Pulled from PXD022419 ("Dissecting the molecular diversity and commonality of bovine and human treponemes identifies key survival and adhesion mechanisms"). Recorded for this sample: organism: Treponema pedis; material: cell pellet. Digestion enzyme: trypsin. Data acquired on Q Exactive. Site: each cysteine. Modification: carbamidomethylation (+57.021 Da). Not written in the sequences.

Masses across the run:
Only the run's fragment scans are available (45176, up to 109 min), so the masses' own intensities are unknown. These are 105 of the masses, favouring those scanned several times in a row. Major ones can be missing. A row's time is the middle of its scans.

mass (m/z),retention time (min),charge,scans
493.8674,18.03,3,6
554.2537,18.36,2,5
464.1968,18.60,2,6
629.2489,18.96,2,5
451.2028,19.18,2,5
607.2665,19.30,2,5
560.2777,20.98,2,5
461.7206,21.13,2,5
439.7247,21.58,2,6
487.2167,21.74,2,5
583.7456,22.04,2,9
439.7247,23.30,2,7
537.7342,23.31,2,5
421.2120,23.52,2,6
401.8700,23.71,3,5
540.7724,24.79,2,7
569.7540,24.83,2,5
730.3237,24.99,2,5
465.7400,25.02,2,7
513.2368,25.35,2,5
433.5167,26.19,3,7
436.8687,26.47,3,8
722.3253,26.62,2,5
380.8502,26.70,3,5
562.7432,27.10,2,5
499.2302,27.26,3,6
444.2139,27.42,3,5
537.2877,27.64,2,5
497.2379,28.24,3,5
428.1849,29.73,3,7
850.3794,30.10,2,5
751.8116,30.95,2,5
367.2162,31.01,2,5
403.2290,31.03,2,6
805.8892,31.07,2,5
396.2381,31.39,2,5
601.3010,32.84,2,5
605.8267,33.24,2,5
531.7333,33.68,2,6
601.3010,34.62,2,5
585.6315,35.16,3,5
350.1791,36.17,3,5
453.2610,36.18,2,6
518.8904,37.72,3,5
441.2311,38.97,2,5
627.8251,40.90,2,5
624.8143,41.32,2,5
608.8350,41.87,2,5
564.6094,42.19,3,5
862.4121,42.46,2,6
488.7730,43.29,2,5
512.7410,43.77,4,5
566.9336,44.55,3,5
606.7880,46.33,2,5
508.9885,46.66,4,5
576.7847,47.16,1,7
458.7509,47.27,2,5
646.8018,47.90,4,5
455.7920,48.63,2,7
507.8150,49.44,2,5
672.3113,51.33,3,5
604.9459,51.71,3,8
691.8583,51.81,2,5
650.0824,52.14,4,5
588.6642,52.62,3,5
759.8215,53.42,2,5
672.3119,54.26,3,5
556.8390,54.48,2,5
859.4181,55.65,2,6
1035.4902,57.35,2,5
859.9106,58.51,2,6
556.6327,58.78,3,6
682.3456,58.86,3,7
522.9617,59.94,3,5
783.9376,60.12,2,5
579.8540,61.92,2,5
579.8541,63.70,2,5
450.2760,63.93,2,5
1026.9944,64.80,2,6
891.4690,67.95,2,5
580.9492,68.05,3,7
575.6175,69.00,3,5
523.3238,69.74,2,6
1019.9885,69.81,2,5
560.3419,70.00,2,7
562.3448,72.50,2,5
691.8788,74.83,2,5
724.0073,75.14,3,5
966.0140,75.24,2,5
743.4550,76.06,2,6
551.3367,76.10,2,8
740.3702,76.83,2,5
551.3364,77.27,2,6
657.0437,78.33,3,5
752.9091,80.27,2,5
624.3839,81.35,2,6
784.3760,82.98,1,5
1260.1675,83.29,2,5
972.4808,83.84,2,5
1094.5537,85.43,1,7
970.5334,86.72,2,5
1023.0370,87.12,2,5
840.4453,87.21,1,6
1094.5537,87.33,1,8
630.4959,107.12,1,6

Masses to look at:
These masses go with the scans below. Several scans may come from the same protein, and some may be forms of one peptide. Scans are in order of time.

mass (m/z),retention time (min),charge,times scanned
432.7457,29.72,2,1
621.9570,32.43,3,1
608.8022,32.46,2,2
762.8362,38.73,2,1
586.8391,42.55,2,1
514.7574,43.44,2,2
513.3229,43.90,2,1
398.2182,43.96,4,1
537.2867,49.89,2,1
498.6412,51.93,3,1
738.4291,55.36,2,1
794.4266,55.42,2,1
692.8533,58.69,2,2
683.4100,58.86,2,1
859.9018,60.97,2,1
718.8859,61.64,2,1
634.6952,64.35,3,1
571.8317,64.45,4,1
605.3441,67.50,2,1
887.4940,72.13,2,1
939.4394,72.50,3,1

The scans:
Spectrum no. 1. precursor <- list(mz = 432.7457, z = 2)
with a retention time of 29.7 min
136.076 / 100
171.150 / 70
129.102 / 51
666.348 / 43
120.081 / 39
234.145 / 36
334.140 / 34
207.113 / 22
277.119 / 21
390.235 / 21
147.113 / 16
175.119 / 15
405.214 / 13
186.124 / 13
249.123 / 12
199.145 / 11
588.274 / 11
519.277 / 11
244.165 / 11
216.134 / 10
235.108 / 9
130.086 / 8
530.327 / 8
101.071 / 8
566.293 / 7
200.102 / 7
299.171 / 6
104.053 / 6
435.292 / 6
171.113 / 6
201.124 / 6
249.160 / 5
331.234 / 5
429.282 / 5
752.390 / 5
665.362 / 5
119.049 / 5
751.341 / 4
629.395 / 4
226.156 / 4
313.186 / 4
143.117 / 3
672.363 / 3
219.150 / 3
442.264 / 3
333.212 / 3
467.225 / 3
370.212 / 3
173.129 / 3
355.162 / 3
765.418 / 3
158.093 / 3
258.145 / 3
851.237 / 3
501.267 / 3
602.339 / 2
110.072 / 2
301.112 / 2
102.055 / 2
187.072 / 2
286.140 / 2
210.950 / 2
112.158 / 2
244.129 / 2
Peptide call: VVFEGVSK - 99%
Fragment annotation: 102.06: imm. E; 120.08: imm. F; 129.10: y1-H2O; 130.09: y1-NH3; 147.11: y1; 171.15: a2; 199.15: b2; 216.13: y2-H2O; 234.15: y2; 244.13: internal GVS; 286.14: internal EGV; 333.21: y3; 334.14: internal FEG; 390.24: y4; 501.27: y5-H2O; 519.28: y5; 666.35: y6; 765.42: y7
Apparently also in the isolation window: YAVAQLAK/2 at m/z 432.25, with 235.11: b2; 331.23: y3; 405.21: b4; 530.33: y5; 629.40: y6

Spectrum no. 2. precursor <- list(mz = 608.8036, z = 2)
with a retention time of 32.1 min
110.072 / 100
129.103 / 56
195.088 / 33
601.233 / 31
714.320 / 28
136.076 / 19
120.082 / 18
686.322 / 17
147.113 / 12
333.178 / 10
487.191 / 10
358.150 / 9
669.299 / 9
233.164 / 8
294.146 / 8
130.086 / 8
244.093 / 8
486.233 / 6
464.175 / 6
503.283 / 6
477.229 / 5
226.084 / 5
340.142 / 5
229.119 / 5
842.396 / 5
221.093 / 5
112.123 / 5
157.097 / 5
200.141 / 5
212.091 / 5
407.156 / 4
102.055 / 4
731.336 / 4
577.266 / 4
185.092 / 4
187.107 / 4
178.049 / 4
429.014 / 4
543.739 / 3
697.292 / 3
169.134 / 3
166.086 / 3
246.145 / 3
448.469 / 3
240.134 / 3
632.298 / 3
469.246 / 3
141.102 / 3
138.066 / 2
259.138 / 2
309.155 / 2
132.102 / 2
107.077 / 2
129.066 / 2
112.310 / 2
Peptide call: HGYENIKENL - 99%
Fragment annotation: 102.06: imm. E; 110.07: imm. H; 132.10: y1; 136.08: imm. Y; 195.09: b2; 221.09: internal GY; 226.08: internal EN-H2O; 229.12: y2-NH3; 244.09: internal EN; 246.15: y2; 340.14: b3-H2O; 358.15: b3; 407.16: internal YEN; 464.18: internal GYEN; 477.23: b8-H2O++; 486.23: b8++; 487.19: b4; 503.28: y4; 601.23: b5; 686.32: a6; 697.29: b6-NH3; 714.32: b6

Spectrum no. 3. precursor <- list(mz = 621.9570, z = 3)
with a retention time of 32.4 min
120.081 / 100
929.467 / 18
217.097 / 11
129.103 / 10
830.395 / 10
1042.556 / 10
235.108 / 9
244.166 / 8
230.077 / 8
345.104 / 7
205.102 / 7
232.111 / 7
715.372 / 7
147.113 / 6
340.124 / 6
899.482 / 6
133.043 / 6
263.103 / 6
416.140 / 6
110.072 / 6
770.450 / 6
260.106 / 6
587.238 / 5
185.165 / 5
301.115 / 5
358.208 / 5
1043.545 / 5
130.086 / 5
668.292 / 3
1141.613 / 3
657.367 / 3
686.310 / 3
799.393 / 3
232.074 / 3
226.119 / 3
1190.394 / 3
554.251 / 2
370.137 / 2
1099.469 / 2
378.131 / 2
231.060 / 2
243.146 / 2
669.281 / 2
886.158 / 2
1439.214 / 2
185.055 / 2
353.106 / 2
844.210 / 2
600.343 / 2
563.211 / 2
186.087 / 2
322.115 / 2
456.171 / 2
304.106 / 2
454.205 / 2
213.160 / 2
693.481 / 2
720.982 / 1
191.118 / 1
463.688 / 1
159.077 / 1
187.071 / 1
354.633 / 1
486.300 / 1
Peptide call: FDDNACVIVDDNKNPK - 99%
Fragment annotation: 120.08: imm. F; 129.10: y1-H2O; 130.09: y1-NH3; 133.04: imm. C(cam); 147.11: y1; 185.17: internal VI-CO; 186.09: internal NA; 213.16: internal VI; 230.08: internal DN; 231.06: internal DD; 232.07: internal AC; 232.11: internal CV-CO; 235.11: a2; 243.15: internal NK; 244.17: y2; 260.11: internal CV; 263.10: b2; 301.12: internal DNA; 345.10: internal DDN; 358.21: y3; 378.13: b3; 416.14: internal DDNA; 486.30: y4; 563.21: b5; 600.34: y5; 715.37: y6; 830.40: y7; 929.47: y8; 1042.56: y9; 1141.61: y10

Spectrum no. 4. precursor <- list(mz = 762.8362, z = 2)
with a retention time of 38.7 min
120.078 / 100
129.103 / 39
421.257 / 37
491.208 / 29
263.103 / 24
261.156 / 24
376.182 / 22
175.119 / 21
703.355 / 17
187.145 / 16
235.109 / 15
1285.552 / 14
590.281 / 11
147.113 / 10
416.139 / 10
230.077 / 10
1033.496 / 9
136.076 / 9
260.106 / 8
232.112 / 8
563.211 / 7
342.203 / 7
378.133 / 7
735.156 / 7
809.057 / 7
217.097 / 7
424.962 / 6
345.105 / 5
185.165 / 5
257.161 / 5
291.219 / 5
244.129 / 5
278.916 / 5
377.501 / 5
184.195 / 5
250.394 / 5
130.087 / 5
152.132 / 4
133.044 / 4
Compared with scan 3, the neutral mass is about 339.19 Da lighter. The peaks in common include scan 3's b2, b3, b5 and y1. Shifted by that mass: that scan's y5 to 261.16 (y2 here), y6 to 376.18 (y3 here), y7 to 491.21 (y4 here), y8 to 590.28 (y5 here), y9 to 703.36 (y6 here).
Peptide call: FDDNACVIVDDNK - 99%
Fragment annotation: 120.08: imm. F; 129.10: y1-H2O; 130.09: y1-NH3; 133.04: imm. C(cam); 147.11: y1; 230.08: internal DN; 232.11: internal CV-CO; 235.11: a2; 244.13: y2-NH3; 260.11: internal CV; 261.16: y2; 263.10: b2; 345.11: internal DDN; 376.18: y3; 378.13: b3; 416.14: internal DDNA; 491.21: y4; 563.21: b5; 590.28: y5; 703.36: y6; 1033.50: y9

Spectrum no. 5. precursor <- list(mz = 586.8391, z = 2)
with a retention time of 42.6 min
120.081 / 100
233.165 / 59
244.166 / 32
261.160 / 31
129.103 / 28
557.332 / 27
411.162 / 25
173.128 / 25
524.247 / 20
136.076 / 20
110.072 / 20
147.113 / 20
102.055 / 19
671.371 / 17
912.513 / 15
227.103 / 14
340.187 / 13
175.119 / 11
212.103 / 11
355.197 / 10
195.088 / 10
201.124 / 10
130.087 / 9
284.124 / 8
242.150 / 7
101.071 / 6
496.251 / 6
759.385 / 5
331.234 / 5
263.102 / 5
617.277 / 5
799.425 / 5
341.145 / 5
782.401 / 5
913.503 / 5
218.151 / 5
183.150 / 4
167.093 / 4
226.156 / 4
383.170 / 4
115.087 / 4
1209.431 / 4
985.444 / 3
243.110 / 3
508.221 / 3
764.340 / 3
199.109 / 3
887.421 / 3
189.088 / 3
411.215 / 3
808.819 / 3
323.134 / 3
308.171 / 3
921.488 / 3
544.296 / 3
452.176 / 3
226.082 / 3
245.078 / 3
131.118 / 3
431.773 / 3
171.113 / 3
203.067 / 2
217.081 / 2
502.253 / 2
Peptide call: IFLQNPEIAK - 99%
Fragment annotation: 101.07: imm. Q; 102.06: imm. E; 120.08: imm. F; 129.10: y1-H2O; 130.09: y1-NH3; 147.11: y1; 199.11: internal PE-CO; 201.12: y2-NH3; 212.10: internal NP; 218.15: y2; 227.10: internal PE; 233.17: a2; 242.15: internal LQ; 243.11: internal QN; 261.16: b2; 323.13: internal NPE-H2O; 331.23: y3; 340.19: internal PEI; 341.15: internal NPE; 557.33: y5; 671.37: y6; 782.40: y7-NH3; 799.43: y7; 912.51: y8
Apparently also in the isolation window: SEGHIPLEEFDEEPK/3 at m/z 585.94, with 217.08: b2; 244.17: y2; 411.16: b4; 502.25: y4; 524.25: b5; 617.28: y5

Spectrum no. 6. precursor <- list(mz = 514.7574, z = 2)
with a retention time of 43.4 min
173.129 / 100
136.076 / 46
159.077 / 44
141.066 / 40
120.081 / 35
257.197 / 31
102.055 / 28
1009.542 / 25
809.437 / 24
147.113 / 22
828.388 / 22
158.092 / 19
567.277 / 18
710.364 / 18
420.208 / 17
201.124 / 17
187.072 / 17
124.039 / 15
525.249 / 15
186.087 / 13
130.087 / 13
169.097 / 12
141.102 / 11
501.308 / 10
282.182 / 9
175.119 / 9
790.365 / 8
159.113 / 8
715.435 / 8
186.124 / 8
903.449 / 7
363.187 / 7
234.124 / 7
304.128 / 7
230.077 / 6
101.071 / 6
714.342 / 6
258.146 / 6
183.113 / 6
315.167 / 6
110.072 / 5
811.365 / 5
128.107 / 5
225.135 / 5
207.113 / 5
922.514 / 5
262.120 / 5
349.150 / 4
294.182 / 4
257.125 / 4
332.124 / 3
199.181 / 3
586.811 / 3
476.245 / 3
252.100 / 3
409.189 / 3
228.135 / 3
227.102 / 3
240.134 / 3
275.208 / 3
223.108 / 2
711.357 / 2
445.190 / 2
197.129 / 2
Peptide call: SLNFFGSEK - 99%
Fragment annotation: 102.06: imm. E; 120.08: imm. F; 130.09: y1-NH3; 147.11: y1; 173.13: a2; 183.11: b2-H2O; 201.12: b2; 258.15: y2-H2O; 315.17: b3; 363.19: y3; 409.19: internal NFF; 420.21: y4; 567.28: y5; 714.34: y6; 811.37: y7-NH3; 828.39: y7

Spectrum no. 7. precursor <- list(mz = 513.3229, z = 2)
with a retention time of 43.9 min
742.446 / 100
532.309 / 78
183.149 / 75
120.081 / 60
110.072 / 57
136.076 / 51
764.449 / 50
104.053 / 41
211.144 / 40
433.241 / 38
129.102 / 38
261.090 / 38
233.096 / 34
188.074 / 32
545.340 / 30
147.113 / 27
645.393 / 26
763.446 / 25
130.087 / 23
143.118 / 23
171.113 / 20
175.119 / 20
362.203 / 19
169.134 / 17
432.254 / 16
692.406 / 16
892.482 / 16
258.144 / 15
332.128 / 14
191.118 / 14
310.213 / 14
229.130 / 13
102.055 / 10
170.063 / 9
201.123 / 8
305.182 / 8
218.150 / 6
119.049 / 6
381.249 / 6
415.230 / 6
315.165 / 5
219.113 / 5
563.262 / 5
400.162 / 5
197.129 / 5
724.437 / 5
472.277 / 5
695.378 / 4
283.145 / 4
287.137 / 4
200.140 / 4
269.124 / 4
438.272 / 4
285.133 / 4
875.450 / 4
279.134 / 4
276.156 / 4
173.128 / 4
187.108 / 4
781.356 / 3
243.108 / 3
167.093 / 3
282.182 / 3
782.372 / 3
Peptide call: LGIPIVAGSAK - 99%
Fragment annotation: 129.10: y1-H2O; 130.09: y1-NH3; 143.12: a2; 147.11: y1; 171.11: b2; 200.14: y2-H2O; 201.12: y2-NH3; 218.15: y2; 258.14: y6-NH3++; 287.14: internal AGSA; 305.18: y3; 310.21: internal PIV; 315.17: internal VAGS; 362.20: y4; 381.25: b4; 415.23: y5-H2O; 433.24: y5; 438.27: internal PIVAG; 532.31: y6; 645.39: y7; 724.44: y8-H2O; 742.45: y8

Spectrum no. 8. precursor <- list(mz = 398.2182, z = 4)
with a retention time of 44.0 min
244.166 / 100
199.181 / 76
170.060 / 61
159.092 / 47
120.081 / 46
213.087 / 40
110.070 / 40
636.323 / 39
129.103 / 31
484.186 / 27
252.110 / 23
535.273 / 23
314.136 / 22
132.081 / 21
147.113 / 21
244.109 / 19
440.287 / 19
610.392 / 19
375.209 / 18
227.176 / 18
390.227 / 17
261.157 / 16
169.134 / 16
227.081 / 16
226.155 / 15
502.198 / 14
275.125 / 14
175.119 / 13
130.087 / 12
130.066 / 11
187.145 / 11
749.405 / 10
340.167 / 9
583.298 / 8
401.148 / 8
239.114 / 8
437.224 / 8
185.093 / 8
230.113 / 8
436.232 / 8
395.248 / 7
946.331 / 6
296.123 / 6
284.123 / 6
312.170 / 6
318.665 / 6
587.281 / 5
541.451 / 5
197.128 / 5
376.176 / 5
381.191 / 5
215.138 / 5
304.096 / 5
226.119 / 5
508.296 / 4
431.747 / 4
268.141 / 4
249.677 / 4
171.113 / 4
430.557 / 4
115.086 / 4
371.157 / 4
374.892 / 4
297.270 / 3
Peptide call: TPDMGILIITHHNK - 99%
Fragment annotation: 110.07: imm. H; 129.10: y1-H2O; 130.09: y1-NH3; 147.11: y1; 171.11: a2; 261.16: y2; 268.14: y4++; 296.12: b3-H2O; 304.10: internal DMG; 314.14: b3; 318.67: y5++; 375.21: y6++; 376.18: internal THH; 381.19: y3-NH3; 401.15: internal PDMG; 431.75: y7++; 484.19: b5-H2O; 502.20: b5; 535.27: y4; 636.32: y5; 749.41: y6

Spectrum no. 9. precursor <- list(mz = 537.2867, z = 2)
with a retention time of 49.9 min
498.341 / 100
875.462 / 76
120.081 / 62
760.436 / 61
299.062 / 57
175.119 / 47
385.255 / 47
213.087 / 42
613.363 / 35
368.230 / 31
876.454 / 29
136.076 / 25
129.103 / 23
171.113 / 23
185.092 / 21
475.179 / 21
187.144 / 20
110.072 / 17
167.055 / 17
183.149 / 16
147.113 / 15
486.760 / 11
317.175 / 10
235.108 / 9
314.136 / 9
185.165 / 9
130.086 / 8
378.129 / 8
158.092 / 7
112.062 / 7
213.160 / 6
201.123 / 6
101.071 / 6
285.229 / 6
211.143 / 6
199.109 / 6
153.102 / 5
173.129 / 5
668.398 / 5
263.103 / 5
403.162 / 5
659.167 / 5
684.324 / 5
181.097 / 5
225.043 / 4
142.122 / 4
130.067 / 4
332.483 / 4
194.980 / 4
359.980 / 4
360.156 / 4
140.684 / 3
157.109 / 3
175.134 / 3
Peptide call: TPDFDIPLR - 99%
Fragment annotation: 120.08: imm. F; 157.11: y1-H2O; 158.09: y1-NH3; 171.11: a2; 175.12: y1; 181.10: b2-H2O; 183.15: internal IP-CO; 185.09: internal PD-CO; 199.11: b2; 211.14: internal IP; 213.09: internal PD; 235.11: internal DF-CO; 263.10: internal DF; 314.14: b3; 360.16: internal PDF; 368.23: y3-NH3; 378.13: internal DFD; 385.26: y3; 475.18: internal PDFD; 486.76: y8++; 498.34: y4; 613.36: y5; 760.44: y6; 875.46: y7

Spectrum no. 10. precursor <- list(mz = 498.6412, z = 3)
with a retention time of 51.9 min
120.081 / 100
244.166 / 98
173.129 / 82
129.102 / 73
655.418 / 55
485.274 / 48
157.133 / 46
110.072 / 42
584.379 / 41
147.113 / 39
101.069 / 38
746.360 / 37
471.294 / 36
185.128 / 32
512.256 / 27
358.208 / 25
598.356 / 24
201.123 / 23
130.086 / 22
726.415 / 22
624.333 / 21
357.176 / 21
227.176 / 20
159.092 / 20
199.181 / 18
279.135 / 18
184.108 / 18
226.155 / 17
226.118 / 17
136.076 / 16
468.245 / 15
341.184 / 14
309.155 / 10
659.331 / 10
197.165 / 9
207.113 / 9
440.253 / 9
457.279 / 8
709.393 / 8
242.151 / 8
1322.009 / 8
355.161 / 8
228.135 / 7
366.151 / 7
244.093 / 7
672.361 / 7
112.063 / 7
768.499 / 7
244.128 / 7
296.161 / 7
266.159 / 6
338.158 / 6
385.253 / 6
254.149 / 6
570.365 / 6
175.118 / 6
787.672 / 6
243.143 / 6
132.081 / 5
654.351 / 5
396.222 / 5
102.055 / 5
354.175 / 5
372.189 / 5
Peptide call: KNEILQLAILNPK - 99%
Fragment annotation: 102.06: imm. E; 129.10: y1-H2O; 130.09: y1-NH3; 147.11: y1; 226.12: b2-NH3; 226.16: y2-H2O; 243.14: b2; 244.17: y2; 341.18: y3-NH3; 354.18: b3-H2O; 355.16: b3-NH3; 357.18: internal NEI; 358.21: y3; 372.19: b3; 457.28: a4; 468.25: b4-NH3; 471.29: y4; 485.27: b4; 570.37: a5; 584.38: y5; 598.36: b5; 655.42: y6; 709.39: b6-NH3; 726.42: b6; 768.50: y7

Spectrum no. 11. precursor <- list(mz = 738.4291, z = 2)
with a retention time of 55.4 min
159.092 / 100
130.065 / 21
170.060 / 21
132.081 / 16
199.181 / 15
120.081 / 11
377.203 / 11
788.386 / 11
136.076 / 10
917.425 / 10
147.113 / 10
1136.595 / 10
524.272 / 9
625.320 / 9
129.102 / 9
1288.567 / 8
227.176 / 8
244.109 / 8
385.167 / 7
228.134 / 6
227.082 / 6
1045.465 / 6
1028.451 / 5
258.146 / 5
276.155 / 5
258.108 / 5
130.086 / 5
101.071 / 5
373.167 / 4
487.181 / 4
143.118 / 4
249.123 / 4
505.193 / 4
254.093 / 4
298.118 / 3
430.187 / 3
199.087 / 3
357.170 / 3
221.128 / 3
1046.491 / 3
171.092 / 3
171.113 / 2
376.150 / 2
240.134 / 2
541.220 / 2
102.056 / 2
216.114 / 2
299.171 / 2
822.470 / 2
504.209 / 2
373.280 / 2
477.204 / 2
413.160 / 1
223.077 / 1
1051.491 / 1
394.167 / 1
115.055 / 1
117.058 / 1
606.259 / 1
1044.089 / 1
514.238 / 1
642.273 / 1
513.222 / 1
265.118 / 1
Peptide call: LIIGGAENSTFILK - 90%
Fragment annotation: 102.06: imm. E; 120.08: imm. F; 129.10: y1-H2O; 130.09: y1-NH3; 147.11: y1; 199.18: a2; 227.18: b2; 373.28: y3; 822.47: y7; 1136.60: y11

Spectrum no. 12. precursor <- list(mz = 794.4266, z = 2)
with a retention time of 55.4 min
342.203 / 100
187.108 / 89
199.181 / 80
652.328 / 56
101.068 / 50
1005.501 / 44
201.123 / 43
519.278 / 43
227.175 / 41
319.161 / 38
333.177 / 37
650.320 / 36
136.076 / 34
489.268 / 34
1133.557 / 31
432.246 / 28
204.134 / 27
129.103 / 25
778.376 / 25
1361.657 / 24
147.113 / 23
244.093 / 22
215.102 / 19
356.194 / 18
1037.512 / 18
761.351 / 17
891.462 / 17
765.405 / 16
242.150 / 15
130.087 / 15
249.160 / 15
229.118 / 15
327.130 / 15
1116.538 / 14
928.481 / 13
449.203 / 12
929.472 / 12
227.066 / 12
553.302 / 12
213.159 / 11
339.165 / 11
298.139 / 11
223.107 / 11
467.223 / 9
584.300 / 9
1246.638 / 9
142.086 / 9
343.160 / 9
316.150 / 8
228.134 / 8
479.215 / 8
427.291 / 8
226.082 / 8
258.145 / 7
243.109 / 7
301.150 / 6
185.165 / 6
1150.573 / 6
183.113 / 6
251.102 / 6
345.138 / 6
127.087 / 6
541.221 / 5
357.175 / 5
Peptide call: LLDIQNLQMSVGEK - 99%
Fragment annotation: 129.10: y1-H2O; 130.09: y1-NH3; 147.11: y1; 187.11: internal SV; 199.18: a2; 201.12: internal LD-CO; 227.18: b2; 228.13: internal NL; 229.12: internal LD; 242.15: internal IQ; 243.11: internal QN; 258.15: y2-H2O; 316.15: y3-NH3; 333.18: y3; 342.20: b3; 356.19: internal IQN; 357.18: internal DIQ; 432.25: y4; 519.28: y5; 650.32: y6; 761.35: y7-NH3; 778.38: y7; 891.46: y8; 1005.50: y9; 1116.54: y10-NH3; 1133.56: y10; 1246.64: y11
Apparently also in the isolation window: DVQDTVYIYGIDGK/2 at m/z 793.39, with 204.13: y2; 215.10: b2; 319.16: y3; 343.16: b3; 489.27: y5; 652.33: y6; 928.48: y8

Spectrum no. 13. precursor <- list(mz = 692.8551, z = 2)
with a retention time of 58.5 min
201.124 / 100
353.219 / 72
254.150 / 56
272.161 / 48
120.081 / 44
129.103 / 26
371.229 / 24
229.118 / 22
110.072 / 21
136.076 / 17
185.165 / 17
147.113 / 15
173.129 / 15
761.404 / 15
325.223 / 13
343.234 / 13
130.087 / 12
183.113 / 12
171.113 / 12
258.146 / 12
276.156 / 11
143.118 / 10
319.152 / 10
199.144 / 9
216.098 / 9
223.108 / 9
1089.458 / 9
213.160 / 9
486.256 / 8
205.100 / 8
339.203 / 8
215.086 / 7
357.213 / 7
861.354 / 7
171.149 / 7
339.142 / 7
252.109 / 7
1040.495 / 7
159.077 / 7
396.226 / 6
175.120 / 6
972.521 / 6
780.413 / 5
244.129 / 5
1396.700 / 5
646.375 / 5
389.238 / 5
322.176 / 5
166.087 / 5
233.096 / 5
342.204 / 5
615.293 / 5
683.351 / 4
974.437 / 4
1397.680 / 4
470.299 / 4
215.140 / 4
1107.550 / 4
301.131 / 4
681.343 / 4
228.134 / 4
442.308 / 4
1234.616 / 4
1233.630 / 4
Peptide call: TGGFELVEYIEK - 99%
Fragment annotation: 120.08: imm. F; 129.10: y1-H2O; 130.09: y1-NH3; 136.08: imm. Y; 147.11: y1; 159.08: b2; 216.10: b3; 258.15: y2-H2O; 276.16: y2; 371.23: y3-H2O; 389.24: y3; 681.34: y5; 780.41: y6

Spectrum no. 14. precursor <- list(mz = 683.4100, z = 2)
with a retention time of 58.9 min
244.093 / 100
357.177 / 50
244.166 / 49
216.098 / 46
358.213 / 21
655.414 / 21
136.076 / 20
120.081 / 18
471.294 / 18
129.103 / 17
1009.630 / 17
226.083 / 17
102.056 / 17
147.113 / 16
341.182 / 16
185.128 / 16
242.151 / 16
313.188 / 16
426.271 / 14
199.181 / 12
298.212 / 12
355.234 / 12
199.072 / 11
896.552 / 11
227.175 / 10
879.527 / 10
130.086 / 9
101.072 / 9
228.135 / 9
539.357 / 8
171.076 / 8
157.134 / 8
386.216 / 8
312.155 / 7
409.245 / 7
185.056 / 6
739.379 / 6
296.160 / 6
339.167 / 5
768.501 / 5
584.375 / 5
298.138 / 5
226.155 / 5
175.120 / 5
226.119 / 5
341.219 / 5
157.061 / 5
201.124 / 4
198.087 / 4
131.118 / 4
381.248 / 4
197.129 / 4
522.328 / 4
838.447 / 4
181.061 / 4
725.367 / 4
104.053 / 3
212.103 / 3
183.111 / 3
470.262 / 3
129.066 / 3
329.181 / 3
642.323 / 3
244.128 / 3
Against scan 10, this peptide measures about 128.10 Da lighter. Recurring here: that scan's y1, y2, y3, y4, y5, y6 and y7. Moved by the same mass: scan 10's b3 to 244.09 (b2 here), b4 to 357.18 (b3 here), b5 to 470.26 (b4 here).
Peptide call: NEILQLAILNPK - 99%
Fragment annotation: 101.07: imm. Q; 102.06: imm. E; 129.10: y1-H2O; 130.09: y1-NH3; 147.11: y1; 157.13: internal LA-CO; 185.13: internal LA; 199.18: internal IL-CO; 212.10: internal NP; 216.10: a2; 226.08: b2-H2O; 226.16: y2-H2O; 227.18: internal IL; 228.14: internal LN; 242.15: internal LQ; 244.09: b2; 244.17: y2; 298.21: internal LAI; 313.19: internal QLA; 329.18: a3; 339.17: b3-H2O; 341.18: y3-NH3; 341.22: internal ILN; 355.23: internal ILQ; 357.18: b3; 358.21: y3; 426.27: internal LQLA; 470.26: b4; 471.29: y4; 584.38: y5; 655.41: y6; 768.50: y7; 879.53: y8-NH3; 896.55: y8; 1009.63: y9

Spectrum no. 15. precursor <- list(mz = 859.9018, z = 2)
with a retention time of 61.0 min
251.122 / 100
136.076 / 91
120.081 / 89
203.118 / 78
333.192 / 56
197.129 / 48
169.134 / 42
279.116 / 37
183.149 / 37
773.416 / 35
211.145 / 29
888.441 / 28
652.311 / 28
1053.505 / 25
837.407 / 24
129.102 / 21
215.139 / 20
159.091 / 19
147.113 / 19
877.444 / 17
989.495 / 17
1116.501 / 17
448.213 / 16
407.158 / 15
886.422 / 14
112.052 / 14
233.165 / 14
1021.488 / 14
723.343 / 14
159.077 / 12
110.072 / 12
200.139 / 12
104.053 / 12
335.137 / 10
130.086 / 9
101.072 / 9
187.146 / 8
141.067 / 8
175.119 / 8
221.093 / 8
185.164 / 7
Peptide call: FMEPVTQYAGFDWK - 90%
Fragment annotation: 101.07: imm. Q; 104.05: imm. M; 120.08: imm. F; 129.10: y1-H2O; 130.09: y1-NH3; 136.08: imm. Y; 147.11: y1; 159.09: imm. W; 169.13: internal PV-CO; 197.13: internal PV; 251.12: a2; 279.12: b2; 333.19: y2; 448.21: y3; 652.31: y5; 723.34: y6; 886.42: y7

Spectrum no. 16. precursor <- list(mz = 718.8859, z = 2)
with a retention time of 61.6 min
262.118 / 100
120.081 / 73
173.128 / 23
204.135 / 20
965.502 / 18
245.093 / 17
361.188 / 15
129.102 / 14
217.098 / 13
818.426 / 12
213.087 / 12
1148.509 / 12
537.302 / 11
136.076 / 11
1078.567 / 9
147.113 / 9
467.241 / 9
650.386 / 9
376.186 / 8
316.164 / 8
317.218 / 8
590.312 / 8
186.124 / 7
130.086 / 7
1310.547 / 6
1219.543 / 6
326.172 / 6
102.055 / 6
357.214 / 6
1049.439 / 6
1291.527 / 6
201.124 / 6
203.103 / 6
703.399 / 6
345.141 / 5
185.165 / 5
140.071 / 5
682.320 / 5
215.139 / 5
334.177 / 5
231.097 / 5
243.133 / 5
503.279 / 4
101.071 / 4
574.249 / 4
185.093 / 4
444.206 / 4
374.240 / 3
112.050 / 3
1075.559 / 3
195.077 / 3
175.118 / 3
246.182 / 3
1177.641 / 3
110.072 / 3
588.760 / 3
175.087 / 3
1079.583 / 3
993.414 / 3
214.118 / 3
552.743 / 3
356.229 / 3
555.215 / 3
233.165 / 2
Peptide call: ETLENSILGYIGK - 98%
Fragment annotation: 102.06: a1; 129.10: y1-H2O; 130.09: y1-NH3; 136.08: imm. Y; 147.11: y1; 186.12: y2-H2O; 203.10: a2; 204.14: y2; 213.09: b2-H2O; 231.10: b2; 317.22: y3; 326.17: b3-H2O; 537.30: y5; 650.39: y6
Apparently also in the isolation window: FNVIFDLSEQVK/2 at m/z 719.88, with 246.18: y2; 262.12: b2; 361.19: b3; 374.24: y3; 503.28: y4; 590.31: y5; 703.40: y6; 818.43: y7; 1177.64: y10

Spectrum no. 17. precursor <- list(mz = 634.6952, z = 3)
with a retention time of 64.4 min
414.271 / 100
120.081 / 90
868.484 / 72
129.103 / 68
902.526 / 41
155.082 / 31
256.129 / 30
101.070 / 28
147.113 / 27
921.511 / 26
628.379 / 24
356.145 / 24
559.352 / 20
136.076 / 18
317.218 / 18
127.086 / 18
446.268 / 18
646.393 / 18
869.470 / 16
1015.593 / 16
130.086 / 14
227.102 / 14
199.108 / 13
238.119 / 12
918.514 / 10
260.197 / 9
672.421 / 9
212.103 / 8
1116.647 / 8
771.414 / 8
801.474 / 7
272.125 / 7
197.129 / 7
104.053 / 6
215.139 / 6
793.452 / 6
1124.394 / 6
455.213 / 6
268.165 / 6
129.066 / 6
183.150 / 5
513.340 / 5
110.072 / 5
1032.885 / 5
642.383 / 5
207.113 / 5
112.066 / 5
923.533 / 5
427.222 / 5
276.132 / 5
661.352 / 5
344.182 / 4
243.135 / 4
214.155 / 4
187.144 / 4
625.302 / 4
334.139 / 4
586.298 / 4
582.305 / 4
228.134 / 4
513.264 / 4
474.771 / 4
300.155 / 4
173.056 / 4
Peptide call: KGIFLSFQIPEEVPGLK - 99%
Fragment annotation: 101.07: imm. Q; 120.08: imm. F; 127.09: internal PG-CO; 129.10: y1-H2O; 130.09: y1-NH3; 147.11: y1; 155.08: internal PG; 197.13: internal VP; 199.11: internal PE-CO; 227.10: internal PE; 260.20: y2; 268.17: internal PGL; 276.13: internal FQ; 317.22: y3; 356.15: internal PEE; 414.27: y4; 446.27: b4; 455.21: internal PEEV; 513.34: y5; 559.35: b5; 628.38: b6-H2O; 642.38: y6; 646.39: b6; 771.41: y7; 793.45: b7; 868.48: y8; 869.47: b16-H2O++; 921.51: b8

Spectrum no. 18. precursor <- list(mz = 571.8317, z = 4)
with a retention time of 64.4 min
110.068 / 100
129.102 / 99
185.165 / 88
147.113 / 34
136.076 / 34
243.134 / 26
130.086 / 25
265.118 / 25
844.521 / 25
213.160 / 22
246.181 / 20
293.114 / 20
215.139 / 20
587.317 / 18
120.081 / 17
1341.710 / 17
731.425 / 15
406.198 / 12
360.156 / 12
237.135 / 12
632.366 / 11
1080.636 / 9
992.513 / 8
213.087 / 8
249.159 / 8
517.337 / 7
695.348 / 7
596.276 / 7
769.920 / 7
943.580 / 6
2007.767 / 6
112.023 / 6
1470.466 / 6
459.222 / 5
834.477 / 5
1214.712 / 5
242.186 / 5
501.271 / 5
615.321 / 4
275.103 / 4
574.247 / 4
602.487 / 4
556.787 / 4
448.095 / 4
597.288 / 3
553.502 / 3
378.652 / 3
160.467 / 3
Peptide call: VLEYIKPDFVHVLVDGTIVK - 99%
Fragment annotation: 120.08: imm. F; 129.10: y1-H2O; 130.09: y1-NH3; 136.08: imm. Y; 147.11: y1; 185.17: a2; 213.09: internal PD; 213.16: b2; 215.14: internal TI; 237.14: internal VH; 242.19: internal IK; 243.13: internal LE; 246.18: y2; 265.12: internal EY-CO; 275.10: internal EY-H2O; 293.11: internal EY; 360.16: internal PDF; 406.20: internal LEY; 459.22: internal PDFV; 517.34: y5; 632.37: y6; 695.35: internal PDFVHV; 731.43: y7; 769.92: y14++; 844.52: y8; 943.58: y9; 1080.64: y10; 1341.71: b11

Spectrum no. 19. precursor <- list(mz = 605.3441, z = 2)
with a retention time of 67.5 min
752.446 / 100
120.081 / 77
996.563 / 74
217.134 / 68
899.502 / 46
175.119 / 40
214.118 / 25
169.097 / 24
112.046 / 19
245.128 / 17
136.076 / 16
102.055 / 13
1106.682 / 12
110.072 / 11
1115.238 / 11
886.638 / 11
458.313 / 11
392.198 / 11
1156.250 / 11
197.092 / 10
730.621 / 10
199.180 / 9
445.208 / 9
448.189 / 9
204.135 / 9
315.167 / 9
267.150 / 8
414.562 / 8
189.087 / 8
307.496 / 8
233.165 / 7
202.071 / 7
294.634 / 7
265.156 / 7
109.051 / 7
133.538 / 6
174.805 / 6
Peptide call: VNPFFFAIVR - 99%
Fragment annotation: 120.08: imm. F; 175.12: y1; 197.09: b2-NH3; 214.12: b2; 217.13: internal PF-CO; 245.13: internal PF; 392.20: internal PFF; 458.31: y4; 752.45: y6; 899.50: y7; 996.56: y8

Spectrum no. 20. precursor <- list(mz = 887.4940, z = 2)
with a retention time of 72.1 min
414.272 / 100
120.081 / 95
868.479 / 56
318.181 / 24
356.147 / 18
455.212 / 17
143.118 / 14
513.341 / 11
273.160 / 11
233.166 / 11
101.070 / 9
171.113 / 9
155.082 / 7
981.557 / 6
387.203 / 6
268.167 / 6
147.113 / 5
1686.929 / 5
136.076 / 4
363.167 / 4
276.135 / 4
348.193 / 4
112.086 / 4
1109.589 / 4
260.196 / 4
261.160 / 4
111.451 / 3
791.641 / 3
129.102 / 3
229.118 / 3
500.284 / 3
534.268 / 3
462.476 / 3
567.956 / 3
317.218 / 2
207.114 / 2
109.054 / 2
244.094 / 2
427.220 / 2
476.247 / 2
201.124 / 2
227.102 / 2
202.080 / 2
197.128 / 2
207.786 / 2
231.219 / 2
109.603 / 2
Against scan 17, this peptide measures about 128.09 Da lighter. Recurring here: scan 17's y1, y2, y3, y4, y5 and y8. Shifted by that mass: that scan's b4 to 318.18 (b3 here).
Peptide call: GIFLSFQIPEEVPGLK - 99%
Fragment annotation: 101.07: imm. Q; 120.08: imm. F; 129.10: y1-H2O; 143.12: a2; 147.11: y1; 155.08: internal PG; 171.11: b2; 197.13: internal VP; 201.12: internal LS; 227.10: internal PE; 229.12: internal EV; 233.17: internal IF-CO; 260.20: y2; 261.16: internal IF; 268.17: internal PGL; 276.14: internal FQ; 317.22: y3; 318.18: b3; 348.19: internal FLS; 356.15: internal PEE; 363.17: internal SFQ; 414.27: y4; 455.21: internal PEEV; 476.25: internal LSFQ; 500.28: b5-H2O; 513.34: y5; 868.48: y8; 981.56: y9

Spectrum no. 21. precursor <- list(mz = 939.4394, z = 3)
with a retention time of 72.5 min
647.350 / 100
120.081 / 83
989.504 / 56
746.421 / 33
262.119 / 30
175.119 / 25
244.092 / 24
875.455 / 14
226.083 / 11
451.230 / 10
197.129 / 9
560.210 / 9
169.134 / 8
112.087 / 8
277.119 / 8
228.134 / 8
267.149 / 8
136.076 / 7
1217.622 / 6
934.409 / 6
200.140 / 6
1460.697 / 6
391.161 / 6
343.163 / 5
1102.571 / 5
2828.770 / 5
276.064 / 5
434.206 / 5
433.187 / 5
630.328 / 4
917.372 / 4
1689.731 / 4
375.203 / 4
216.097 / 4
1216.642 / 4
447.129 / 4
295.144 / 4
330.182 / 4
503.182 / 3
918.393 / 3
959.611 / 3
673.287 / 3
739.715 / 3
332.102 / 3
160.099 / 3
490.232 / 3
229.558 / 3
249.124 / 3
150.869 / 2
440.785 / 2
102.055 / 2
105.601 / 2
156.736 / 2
Peptide call: FNIDCGNIFFENENINEVPVFER - 99%
Fragment annotation: 102.06: imm. E; 112.09: imm. R-NH3; 120.08: imm. F; 169.13: internal VP-CO; 175.12: y1; 197.13: internal VP; 200.14: internal NI-CO; 216.10: internal EN-CO; 226.08: internal EN-H2O; 228.13: internal NI; 244.09: internal EN; 249.12: internal FE-CO; 262.12: b2; 267.15: internal FF-CO; 276.06: internal DC; 277.12: internal FE; 295.14: internal FF; 332.10: internal CGN; 343.16: internal NID; 375.20: b3; 391.16: internal FEN; 434.21: y3-NH3; 447.13: internal DCGN; 451.23: y3; 490.23: b4; 630.33: y5-NH3; 647.35: y5; 746.42: y6; 875.46: y7; 917.37: b8-NH3; 934.41: b8; 989.50: y8; 1216.64: y10

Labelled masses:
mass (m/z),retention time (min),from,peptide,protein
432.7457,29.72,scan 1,VVFEGVSK,sufC
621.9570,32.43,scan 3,FDDNACVIVDDNKNPK,rplN
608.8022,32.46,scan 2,HGYENIKENL,sufC
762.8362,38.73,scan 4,FDDNACVIVDDNK,rplN
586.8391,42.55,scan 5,IFLQNPEIAK,feoB
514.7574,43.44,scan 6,SLNFFGSEK,feoB
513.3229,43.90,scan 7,LGIPIVAGSAK,feoB
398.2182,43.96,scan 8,TPDMGILIITHHNK,sufC
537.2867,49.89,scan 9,TPDFDIPLR,feoB
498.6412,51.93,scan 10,KNEILQLAILNPK,sufC
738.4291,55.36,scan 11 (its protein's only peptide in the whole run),LIIGGAENSTFILK,Lipocalin-like domain-containing protein (S6A2X4) (rests on one peptide)
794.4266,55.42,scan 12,LLDIQNLQMSVGEK,sufC
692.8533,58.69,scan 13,TGGFELVEYIEK,sufC
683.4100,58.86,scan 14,NEILQLAILNPK,sufC
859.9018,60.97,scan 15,FMEPVTQYAGFDWK,feoB
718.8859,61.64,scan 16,ETLENSILGYIGK,feoB
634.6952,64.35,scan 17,KGIFLSFQIPEEVPGLK,sufC
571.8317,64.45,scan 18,VLEYIKPDFVHVLVDGTIVK,sufC
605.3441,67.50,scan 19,VNPFFFAIVR,feoB
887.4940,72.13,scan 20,GIFLSFQIPEEVPGLK,sufC
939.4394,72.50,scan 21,FNIDCGNIFFENENINEVPVFER,sufC

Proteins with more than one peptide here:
- Scans 1, 2, 8, 10, 12, 13, 14, 17, 18, 20 and 21: 11 peptides of FeS assembly ATPase SufC (sufC, S6A065, Treponema pedis). These scans cover residues 3-16, 55-77, 80-96, 151-163, 181-188 and 191-246 of its 246 residues.
- Scans 3 and 4: 2 peptides of Large ribosomal subunit protein uL14 (rplN, S6A566, Treponema pedis). These scans cover residues 79-94 of its 122 residues.
- Scans 5, 6, 7, 9, 15, 16 and 19: 7 peptides of Ferrous iron transport protein B (feoB, S5ZS37, Treponema pedis). These scans cover residues 138-148, 198-206, 681-689, 698-707, 763-772 and 812-838 of its 947 residues.